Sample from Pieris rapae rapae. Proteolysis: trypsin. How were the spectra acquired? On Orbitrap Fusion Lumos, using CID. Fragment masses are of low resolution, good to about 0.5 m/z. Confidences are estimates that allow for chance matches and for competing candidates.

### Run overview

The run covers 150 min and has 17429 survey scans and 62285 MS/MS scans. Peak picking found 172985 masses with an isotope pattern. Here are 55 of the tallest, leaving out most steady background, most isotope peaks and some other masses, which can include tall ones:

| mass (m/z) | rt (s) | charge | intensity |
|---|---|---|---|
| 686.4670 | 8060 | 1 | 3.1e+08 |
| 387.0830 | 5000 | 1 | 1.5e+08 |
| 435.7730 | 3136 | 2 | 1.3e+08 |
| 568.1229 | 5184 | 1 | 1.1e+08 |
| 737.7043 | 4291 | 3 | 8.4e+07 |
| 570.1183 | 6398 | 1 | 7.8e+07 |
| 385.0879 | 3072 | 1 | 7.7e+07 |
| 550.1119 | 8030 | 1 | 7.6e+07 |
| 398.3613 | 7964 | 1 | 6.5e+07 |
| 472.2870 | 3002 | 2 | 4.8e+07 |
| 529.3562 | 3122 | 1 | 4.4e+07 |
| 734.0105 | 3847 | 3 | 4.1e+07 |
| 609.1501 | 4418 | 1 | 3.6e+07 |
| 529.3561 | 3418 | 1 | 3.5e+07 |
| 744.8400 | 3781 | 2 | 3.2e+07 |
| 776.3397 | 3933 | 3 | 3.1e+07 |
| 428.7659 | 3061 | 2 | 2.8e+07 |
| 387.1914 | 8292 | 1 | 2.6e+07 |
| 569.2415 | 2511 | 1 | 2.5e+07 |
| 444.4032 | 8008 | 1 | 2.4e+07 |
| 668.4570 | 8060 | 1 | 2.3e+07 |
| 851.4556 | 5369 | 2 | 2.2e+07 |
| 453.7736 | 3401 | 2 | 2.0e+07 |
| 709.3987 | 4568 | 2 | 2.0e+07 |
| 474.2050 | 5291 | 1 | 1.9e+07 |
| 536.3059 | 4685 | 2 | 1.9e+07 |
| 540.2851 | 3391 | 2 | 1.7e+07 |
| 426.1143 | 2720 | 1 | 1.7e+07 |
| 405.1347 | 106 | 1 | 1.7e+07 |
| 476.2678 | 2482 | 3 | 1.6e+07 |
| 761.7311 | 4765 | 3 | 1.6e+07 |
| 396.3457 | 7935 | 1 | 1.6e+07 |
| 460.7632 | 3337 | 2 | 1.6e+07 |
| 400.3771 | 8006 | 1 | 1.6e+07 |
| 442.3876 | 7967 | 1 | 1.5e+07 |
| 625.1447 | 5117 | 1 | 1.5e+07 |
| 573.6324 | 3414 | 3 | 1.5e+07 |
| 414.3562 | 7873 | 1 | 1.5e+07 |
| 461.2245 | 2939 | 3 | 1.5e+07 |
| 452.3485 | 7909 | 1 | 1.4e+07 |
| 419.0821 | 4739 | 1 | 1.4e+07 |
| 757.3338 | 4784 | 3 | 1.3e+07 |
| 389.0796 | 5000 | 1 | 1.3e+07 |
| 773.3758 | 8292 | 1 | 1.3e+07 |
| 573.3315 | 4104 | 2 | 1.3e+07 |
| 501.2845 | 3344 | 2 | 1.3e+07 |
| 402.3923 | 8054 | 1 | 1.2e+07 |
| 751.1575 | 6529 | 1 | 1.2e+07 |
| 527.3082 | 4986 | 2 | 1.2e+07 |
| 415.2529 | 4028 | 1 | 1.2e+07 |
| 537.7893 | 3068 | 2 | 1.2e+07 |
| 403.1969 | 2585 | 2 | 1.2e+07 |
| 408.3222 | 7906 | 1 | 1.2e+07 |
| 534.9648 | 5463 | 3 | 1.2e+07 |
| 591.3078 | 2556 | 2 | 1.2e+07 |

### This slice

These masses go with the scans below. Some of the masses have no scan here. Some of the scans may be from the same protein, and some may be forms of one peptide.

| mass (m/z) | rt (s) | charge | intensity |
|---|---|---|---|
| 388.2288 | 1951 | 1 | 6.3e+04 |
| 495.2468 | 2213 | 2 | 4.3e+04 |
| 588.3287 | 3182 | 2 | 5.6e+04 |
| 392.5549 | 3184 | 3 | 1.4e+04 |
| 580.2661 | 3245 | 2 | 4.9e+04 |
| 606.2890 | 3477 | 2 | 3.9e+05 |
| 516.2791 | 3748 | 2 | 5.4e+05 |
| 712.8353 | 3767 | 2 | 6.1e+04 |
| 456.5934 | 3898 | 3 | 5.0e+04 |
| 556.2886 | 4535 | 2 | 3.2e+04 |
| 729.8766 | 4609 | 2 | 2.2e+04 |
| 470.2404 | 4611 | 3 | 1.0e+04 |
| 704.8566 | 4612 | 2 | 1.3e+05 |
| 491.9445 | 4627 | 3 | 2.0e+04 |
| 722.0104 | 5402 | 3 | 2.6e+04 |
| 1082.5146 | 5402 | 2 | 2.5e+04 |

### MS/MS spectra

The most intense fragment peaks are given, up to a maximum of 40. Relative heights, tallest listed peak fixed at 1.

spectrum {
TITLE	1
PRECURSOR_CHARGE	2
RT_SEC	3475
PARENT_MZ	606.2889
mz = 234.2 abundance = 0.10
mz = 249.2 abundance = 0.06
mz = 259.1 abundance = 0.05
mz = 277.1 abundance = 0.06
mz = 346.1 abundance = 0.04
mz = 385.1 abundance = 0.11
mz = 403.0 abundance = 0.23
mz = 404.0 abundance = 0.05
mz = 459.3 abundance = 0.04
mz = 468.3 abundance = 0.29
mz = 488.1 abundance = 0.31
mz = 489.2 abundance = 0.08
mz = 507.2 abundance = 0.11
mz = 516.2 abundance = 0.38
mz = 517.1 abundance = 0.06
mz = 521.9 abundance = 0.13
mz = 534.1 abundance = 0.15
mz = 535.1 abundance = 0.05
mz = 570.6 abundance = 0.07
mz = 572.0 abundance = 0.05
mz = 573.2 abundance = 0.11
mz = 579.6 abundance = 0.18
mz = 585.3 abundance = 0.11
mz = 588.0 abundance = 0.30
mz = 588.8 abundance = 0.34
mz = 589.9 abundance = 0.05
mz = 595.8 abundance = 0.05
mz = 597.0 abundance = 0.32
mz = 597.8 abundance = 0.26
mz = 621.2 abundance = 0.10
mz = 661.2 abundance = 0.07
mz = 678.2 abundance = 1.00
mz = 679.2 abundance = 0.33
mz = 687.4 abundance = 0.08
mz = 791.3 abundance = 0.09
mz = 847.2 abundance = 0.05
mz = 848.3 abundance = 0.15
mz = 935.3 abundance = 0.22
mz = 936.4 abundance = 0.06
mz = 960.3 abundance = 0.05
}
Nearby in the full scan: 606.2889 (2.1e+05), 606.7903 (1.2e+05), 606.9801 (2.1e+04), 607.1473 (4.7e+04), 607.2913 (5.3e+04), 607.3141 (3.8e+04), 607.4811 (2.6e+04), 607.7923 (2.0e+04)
Assigned peaks:
y2 234.2
a2 249.2
b2-H2O 259.1
b2 277.1
b3-H2O 346.1
b4-H2O 403.0
b4-H2O isotope 404.0
y9-H2O²⁺ 459.3
y9²⁺ 468.3
y4 507.2
b5-H2O 516.2
b5-H2O isotope 517.1
b5 534.1
b5 isotope 535.1
b6-H2O 573.2
prec-H2O²⁺ 597.0
y5 621.2
y6-NH3 661.2
y6 678.2
y6 isotope 679.2
b7-H2O 687.4
y7 791.3
b8-H2O 847.2
y8 848.3
y9 935.3
y9 isotope 936.4
b9-H2O 960.3
Possible sequences: {"EFSGLGNC(cam)LSK": "99%"}
Protein: ADP/ATP translocase (PIBRA_LOCUS10692, A0A9P0TW21, Pieris brassicae)

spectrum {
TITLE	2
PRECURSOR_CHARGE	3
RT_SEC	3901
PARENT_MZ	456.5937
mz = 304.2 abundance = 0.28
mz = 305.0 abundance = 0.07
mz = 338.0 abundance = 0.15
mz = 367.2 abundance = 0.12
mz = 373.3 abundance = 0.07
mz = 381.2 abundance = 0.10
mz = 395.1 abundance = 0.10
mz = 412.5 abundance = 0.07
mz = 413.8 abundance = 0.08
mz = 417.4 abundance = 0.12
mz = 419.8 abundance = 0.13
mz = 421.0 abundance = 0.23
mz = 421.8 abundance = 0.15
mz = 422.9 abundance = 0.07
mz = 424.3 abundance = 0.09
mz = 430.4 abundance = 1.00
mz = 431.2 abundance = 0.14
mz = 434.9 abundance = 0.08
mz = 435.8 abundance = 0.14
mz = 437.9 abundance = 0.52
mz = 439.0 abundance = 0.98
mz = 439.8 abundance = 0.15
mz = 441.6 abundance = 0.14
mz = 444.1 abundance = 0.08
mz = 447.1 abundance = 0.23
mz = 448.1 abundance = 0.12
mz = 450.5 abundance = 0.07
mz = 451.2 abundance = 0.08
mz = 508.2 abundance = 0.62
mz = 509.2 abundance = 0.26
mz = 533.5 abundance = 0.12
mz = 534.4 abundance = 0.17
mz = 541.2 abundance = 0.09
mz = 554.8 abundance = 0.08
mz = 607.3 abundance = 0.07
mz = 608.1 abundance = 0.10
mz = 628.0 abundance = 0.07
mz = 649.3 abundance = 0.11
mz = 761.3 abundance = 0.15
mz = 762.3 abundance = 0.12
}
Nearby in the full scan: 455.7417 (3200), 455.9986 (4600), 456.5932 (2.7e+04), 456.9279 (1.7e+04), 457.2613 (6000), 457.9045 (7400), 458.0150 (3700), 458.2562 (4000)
Assigned peaks:
y5²⁺ 304.2
y2 338.0
b7²⁺ 381.2
b8-H2O²⁺ 421.8
b8²⁺ 430.4
y3 451.2
y4 508.2
y4 isotope 509.2
y5 607.3
y11²⁺ 628.0
b7 761.3
Possible sequences: {"IFKSDGLVGLYR": "99%"}
Protein: ADP/ATP translocase (PIBRA_LOCUS10692, A0A9P0TW21, Pieris brassicae)

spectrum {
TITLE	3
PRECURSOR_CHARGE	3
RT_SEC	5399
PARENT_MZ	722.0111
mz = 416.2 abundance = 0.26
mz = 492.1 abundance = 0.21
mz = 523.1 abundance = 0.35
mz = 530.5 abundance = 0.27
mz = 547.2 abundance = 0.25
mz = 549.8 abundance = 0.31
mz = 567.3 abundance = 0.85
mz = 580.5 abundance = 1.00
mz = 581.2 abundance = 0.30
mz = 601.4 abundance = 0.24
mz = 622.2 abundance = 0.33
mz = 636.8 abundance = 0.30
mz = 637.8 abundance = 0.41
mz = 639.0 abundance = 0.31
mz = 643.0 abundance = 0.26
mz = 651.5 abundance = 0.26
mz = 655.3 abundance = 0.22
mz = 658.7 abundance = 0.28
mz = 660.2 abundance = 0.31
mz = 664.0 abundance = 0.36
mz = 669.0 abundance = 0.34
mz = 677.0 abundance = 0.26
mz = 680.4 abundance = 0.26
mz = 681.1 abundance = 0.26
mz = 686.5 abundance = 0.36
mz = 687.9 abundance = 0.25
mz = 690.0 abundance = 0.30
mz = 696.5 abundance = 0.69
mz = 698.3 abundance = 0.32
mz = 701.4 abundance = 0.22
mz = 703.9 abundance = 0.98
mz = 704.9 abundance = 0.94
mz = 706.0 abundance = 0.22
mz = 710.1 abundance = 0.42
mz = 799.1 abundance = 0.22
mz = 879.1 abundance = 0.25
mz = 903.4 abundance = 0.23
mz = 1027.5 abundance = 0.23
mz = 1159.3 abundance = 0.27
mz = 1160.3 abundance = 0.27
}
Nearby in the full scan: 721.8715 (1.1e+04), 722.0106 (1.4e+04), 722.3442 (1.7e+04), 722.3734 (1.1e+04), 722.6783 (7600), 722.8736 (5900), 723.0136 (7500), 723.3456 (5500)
Assigned peaks:
y4 523.1
y9²⁺ 530.5
y5 622.2
y12²⁺ 637.8
b12²⁺ 658.7
b16²⁺ 879.1
Possible sequences: {"IWC(cam)FGPEGTGPNLLVDC(cam)TK": "90%"}
Protein: Tr-type G domain-containing protein (PIBRA_LOCUS5827, A0A9P0TCH4, Pieris brassicae)

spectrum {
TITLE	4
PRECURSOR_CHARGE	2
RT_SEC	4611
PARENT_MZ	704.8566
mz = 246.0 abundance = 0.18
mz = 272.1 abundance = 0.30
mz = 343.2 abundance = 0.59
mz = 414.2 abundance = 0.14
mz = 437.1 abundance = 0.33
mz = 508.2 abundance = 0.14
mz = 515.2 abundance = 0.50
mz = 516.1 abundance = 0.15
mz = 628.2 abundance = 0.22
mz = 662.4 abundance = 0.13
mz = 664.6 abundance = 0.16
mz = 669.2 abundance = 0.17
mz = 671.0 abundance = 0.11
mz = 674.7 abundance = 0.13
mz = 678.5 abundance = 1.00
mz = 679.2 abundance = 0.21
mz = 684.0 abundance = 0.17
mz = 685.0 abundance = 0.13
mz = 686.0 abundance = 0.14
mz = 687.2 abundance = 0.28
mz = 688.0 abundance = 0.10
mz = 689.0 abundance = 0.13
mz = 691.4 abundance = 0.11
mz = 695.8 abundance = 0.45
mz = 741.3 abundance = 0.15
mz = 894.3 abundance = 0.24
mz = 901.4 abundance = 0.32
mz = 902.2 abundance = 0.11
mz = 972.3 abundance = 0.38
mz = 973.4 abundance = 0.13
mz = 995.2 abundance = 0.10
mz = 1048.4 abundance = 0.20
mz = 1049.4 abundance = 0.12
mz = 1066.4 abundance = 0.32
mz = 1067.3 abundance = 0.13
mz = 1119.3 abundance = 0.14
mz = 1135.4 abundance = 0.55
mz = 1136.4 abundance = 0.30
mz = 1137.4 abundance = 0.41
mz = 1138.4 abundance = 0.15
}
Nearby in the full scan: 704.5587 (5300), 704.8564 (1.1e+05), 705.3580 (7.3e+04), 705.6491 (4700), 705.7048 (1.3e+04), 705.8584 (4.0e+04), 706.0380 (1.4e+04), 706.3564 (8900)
Assigned peaks:
a2 246.0
y2 272.1
y3 343.2
y4 414.2
b3 437.1
b4 508.2
y5 515.2
y5 isotope 516.1
y6 628.2
prec-H2O²⁺ 695.8
y7 741.3
b7 894.3
y8 901.4
y9 972.3
y9 isotope 973.4
b9-H2O 1048.4
b9-H2O isotope 1049.4
b9 1066.4
b9 isotope 1067.3
y10 1135.4
y10 isotope 1136.4
b10 1137.4
b10 isotope 1138.4
Possible sequences: {"C(cam)LYAC(cam)LLTAAPR": "99%"}
Protein: Tr-type G domain-containing protein (PIBRA_LOCUS5827, A0A9P0TCH4, Pieris brassicae)

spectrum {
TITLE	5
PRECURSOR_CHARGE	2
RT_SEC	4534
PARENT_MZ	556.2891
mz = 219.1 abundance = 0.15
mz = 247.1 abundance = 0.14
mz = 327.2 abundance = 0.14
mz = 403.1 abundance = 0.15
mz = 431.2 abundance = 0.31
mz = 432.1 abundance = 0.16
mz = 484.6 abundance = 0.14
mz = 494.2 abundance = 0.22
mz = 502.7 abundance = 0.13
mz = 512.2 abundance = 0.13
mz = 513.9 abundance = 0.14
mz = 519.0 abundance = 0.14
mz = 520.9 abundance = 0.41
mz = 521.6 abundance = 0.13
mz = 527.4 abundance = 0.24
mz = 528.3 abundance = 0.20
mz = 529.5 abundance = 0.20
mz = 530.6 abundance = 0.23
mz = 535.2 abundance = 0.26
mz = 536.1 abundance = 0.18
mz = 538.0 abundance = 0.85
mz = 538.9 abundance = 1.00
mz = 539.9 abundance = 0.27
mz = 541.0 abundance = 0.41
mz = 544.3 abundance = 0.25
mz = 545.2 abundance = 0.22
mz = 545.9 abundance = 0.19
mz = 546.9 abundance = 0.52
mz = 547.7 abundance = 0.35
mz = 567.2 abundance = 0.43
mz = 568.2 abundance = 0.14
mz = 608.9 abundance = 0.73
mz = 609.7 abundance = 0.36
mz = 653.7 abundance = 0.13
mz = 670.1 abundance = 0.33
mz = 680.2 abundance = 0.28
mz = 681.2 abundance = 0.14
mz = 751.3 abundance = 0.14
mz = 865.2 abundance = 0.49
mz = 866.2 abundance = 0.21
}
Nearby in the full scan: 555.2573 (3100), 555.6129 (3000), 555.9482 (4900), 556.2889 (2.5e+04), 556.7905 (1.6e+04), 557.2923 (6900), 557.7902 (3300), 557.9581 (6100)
Assigned peaks:
a2 219.1
b2 247.1
prec-H2O²⁺ 546.9
y4 567.2
y4 isotope 568.2
y5 680.2
y5 isotope 681.2
y6 751.3
y7 865.2
y7 isotope 866.2
Possible sequences: {"VFNAIMNFR": "99%"}
Protein: Tr-type G domain-containing protein (PIBRA_LOCUS5827, A0A9P0TCH4, Pieris brassicae)

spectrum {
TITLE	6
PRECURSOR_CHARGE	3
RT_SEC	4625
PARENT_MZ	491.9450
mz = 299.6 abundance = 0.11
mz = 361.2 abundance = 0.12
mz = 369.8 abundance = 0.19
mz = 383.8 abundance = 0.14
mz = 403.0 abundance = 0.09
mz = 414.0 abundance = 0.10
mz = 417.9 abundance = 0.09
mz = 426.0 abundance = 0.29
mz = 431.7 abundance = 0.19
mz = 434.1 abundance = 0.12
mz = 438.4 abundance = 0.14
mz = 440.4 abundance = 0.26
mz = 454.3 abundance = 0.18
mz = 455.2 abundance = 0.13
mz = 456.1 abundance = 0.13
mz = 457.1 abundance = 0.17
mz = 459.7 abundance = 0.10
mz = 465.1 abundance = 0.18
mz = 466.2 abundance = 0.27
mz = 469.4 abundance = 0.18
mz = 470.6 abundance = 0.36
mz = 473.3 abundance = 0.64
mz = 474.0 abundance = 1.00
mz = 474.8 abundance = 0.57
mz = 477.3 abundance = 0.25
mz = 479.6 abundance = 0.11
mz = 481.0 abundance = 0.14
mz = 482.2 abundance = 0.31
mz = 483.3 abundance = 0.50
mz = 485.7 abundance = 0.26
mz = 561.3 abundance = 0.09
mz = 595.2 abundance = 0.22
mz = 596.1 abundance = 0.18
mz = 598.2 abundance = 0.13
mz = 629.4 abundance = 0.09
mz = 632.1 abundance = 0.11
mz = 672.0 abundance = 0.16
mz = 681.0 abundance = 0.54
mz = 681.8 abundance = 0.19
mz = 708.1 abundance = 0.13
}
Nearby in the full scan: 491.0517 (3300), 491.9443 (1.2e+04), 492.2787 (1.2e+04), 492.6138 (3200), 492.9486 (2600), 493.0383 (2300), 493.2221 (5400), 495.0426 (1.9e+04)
Assigned peaks:
y2 361.2
b7²⁺ 383.8
y4 595.2
y11²⁺ 681.0
Possible sequences: {"IPKEQGLLSFWR": "99%"}
Protein: ADP/ATP translocase (PIBRA_LOCUS10692, A0A9P0TW21, Pieris brassicae)

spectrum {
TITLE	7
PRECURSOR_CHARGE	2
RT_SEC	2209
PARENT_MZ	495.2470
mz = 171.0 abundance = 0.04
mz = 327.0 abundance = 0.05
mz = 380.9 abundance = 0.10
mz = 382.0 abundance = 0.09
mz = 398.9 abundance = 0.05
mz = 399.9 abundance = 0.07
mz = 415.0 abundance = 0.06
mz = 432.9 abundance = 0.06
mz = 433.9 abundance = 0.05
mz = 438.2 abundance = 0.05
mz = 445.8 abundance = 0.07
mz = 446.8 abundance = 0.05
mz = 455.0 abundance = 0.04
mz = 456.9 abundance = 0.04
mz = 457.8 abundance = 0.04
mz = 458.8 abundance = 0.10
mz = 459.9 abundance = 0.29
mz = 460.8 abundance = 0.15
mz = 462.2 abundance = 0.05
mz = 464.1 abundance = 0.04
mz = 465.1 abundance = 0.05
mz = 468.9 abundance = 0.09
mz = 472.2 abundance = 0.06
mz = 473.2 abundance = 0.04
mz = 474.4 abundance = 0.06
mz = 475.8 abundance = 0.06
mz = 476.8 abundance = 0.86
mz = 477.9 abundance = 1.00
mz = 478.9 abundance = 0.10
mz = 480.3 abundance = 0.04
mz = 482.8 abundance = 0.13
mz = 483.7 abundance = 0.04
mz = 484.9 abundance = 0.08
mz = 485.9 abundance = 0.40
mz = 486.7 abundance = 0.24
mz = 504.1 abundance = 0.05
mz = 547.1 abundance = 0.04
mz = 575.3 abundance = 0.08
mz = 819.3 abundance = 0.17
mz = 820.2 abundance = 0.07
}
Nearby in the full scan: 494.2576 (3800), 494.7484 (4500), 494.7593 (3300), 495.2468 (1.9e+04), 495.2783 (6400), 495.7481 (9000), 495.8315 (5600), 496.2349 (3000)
Assigned peaks:
b2 171.0
b4 415.0
y8²⁺ 445.8
prec-H2O²⁺ 485.9
y4 504.1
y5 575.3
y7 819.3
y7 isotope 820.2
Possible sequences: {"VADEAELSR": "95%"}
Protein: Proteasome subunit alpha type (PIBRA_LOCUS2653, A0A9P0T9P4, Pieris brassicae)

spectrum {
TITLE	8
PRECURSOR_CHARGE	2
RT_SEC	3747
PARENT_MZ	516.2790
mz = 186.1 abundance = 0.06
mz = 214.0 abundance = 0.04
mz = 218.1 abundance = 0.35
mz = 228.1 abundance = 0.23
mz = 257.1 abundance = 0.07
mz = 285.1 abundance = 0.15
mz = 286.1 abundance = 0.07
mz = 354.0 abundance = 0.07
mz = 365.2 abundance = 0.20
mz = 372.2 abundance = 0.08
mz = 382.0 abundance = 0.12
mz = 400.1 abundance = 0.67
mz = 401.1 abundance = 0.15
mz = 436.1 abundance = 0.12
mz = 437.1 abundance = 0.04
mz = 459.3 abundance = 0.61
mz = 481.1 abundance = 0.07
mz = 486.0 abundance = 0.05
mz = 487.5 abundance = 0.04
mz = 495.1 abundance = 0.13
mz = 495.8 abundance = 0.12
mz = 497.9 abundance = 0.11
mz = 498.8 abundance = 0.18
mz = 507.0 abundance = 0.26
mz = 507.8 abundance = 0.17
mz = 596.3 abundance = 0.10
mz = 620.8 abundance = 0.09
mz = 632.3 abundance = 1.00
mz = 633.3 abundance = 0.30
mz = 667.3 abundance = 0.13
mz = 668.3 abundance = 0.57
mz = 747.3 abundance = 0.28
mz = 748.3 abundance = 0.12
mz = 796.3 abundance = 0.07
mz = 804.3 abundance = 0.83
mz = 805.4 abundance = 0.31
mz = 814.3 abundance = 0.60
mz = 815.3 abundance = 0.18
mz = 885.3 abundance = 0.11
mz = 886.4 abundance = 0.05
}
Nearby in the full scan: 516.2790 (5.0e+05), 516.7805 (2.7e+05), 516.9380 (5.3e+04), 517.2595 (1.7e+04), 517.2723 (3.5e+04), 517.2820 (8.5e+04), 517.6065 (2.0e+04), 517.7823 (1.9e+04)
Assigned peaks:
y2 218.1
b3 228.1
a4 257.1
b4 285.1
y3 365.2
a5 372.2
b5-H2O 382.0
b5 400.1
b5 isotope 401.1
y4 436.1
y4 isotope 437.1
y9²⁺ 459.3
b7 596.3
y6 632.3
y6 isotope 633.3
b8 667.3
y7 747.3
y7 isotope 748.3
b9-H2O 796.3
y8 804.3
y8 isotope 805.4
b9 814.3
b9 isotope 815.3
b10 885.3
b10 isotope 886.4
Possible sequences: {"GGLGDPVAFAK": "99%"}
Protein: ADP/ATP translocase (PIBRA_LOCUS10692, A0A9P0TW21, Pieris brassicae)

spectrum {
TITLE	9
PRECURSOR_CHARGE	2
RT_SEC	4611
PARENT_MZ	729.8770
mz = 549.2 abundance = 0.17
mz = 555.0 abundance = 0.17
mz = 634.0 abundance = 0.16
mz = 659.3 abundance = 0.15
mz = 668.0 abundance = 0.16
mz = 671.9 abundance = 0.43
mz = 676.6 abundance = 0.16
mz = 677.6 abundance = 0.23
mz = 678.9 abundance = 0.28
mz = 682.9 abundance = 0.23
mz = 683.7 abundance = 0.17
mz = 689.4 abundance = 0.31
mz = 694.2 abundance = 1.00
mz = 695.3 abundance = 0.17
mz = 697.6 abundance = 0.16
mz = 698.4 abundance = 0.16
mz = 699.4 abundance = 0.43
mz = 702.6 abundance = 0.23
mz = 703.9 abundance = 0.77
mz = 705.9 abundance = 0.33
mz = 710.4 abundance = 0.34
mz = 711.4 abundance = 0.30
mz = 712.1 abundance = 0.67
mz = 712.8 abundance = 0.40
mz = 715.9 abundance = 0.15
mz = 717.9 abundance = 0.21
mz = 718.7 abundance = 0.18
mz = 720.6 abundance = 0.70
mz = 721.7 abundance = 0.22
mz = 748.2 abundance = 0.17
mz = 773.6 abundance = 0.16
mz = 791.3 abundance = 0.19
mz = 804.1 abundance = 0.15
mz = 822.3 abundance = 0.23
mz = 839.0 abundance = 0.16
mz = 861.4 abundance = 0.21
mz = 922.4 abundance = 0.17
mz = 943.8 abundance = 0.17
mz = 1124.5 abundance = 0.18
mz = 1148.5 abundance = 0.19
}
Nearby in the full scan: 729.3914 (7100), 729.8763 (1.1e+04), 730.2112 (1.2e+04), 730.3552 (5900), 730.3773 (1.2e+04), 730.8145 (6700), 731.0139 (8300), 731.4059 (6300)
Assigned peaks:
y5 549.2
y6-H2O 659.3
y6 677.6
prec-H2O²⁺ 720.6
y7 748.2
y8 861.4
b10 1124.5
y11 1148.5
Possible sequences: {"YFASEIAQTLTSK": "99%"}
Protein: Short/branched chain specific acyl-CoA dehydrogenase, mitochondrial (PIBRA_LOCUS13557, A0A9P0TUA6, Pieris brassicae)

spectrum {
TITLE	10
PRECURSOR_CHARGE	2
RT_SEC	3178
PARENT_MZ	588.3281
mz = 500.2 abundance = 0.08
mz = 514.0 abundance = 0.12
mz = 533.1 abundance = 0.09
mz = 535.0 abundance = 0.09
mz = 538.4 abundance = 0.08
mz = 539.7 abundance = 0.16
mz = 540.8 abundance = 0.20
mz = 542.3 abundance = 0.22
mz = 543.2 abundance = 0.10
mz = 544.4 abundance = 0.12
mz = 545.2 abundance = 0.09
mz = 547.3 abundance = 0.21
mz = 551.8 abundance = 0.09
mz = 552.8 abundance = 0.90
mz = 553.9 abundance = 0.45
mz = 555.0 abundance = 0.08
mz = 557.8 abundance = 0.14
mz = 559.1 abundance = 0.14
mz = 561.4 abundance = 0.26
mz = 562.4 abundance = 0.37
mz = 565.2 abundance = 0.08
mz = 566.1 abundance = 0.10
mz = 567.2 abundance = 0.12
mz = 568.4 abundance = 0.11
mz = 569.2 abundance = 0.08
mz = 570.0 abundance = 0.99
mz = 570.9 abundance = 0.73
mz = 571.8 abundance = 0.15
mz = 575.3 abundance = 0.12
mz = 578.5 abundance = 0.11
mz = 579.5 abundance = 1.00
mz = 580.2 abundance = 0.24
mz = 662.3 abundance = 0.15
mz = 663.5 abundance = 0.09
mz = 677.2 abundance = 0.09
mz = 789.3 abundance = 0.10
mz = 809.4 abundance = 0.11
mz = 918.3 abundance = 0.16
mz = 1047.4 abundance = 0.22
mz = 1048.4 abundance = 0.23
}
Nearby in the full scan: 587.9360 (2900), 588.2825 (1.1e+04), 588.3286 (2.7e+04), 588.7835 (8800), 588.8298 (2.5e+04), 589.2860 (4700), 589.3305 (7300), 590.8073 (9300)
Assigned peaks:
b4 500.2
y5 561.4
prec-H2O²⁺ 579.5
y7 789.3
y8 918.3
y9 1047.4
Possible sequences: {"KEEIDSLLTK": "99%"}
Protein: Tr-type G domain-containing protein (PIBRA_LOCUS5827, A0A9P0TCH4, Pieris brassicae)

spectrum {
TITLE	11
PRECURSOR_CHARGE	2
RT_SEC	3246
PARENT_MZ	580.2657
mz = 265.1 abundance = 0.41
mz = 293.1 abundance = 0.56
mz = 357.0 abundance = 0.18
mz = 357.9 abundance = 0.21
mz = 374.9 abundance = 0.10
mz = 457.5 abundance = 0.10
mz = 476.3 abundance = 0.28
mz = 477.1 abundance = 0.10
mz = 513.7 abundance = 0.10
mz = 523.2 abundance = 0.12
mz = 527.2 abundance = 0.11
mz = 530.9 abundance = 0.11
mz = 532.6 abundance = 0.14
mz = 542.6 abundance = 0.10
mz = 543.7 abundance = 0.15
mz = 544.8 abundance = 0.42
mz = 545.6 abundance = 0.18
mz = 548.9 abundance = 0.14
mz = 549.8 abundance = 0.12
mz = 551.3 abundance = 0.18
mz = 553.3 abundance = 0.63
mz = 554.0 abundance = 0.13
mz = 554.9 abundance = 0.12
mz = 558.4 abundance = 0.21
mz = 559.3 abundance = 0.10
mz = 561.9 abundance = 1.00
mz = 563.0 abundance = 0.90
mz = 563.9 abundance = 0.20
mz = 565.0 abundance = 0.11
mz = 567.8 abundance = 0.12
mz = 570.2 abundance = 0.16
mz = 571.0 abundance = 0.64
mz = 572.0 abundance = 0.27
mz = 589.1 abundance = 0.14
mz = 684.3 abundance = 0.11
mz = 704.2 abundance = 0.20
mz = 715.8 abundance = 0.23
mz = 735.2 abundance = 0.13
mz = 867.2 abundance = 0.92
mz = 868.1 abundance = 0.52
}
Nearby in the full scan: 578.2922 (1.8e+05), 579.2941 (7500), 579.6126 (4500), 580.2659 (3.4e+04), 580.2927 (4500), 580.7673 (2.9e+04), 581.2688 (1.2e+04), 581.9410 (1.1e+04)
Assigned peaks:
a2 265.1
b2 293.1
y3-H2O 357.0
y3 374.9
y4 476.3
y5 589.1
b5 684.3
y6 704.2
y7 867.2
y7 isotope 868.1
Possible sequences: {"YEYDLTEAR": "99%"}
Protein: Tr-type G domain-containing protein (PIBRA_LOCUS5827, A0A9P0TCH4, Pieris brassicae)

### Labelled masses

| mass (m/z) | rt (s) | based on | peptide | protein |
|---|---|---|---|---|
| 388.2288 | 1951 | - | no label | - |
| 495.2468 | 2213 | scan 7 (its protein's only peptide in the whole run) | VADEAELSR | Proteasome subunit alpha type (A0A9P0T9P4) (rests on one peptide) |
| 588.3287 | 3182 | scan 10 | KEEIDSLLTK | Tr-type G domain-containing protein (A0A9P0TCH4) |
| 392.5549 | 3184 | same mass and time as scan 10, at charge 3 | KEEIDSLLTK | Tr-type G domain-containing protein (A0A9P0TCH4) |
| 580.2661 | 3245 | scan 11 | YEYDLTEAR | Tr-type G domain-containing protein (A0A9P0TCH4) |
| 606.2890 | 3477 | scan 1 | EFSGLGNC(cam)LSK | ADP/ATP translocase (A0A9P0TW21) |
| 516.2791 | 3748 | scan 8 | GGLGDPVAFAK | ADP/ATP translocase (A0A9P0TW21) |
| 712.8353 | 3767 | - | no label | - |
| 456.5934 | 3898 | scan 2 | IFKSDGLVGLYR | ADP/ATP translocase (A0A9P0TW21) |
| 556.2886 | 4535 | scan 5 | VFNAIMNFR | Tr-type G domain-containing protein (A0A9P0TCH4) |
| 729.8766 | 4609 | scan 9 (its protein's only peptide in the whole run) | YFASEIAQTLTSK | Short/branched chain specific acyl-CoA dehydrogenase, mitochondrial (A0A9P0TUA6) (rests on one peptide) |
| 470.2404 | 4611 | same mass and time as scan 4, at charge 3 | C(cam)LYAC(cam)LLTAAPR | Tr-type G domain-containing protein (A0A9P0TCH4) |
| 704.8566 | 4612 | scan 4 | C(cam)LYAC(cam)LLTAAPR | Tr-type G domain-containing protein (A0A9P0TCH4) |
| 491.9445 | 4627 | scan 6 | IPKEQGLLSFWR | ADP/ATP translocase (A0A9P0TW21) |
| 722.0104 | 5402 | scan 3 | IWC(cam)FGPEGTGPNLLVDC(cam)TK | Tr-type G domain-containing protein (A0A9P0TCH4) |
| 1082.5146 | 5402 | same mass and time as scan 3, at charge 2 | IWC(cam)FGPEGTGPNLLVDC(cam)TK | Tr-type G domain-containing protein (A0A9P0TCH4) |

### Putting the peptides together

- Scans 1, 2, 6 and 8: 4 peptides of ADP/ATP translocase (PIBRA_LOCUS10692, A0A9P0TW21, Pieris brassicae). These scans cover residues 5-15, 66-77 and 158-180 of its 303 residues.
- Scans 3, 4, 5, 10 and 11: 5 peptides of Tr-type G domain-containing protein (PIBRA_LOCUS5827, A0A9P0TCH4, Pieris brassicae). These scans cover residues 286-304, 625-633, 635-653 and 714-725 of its 844 residues.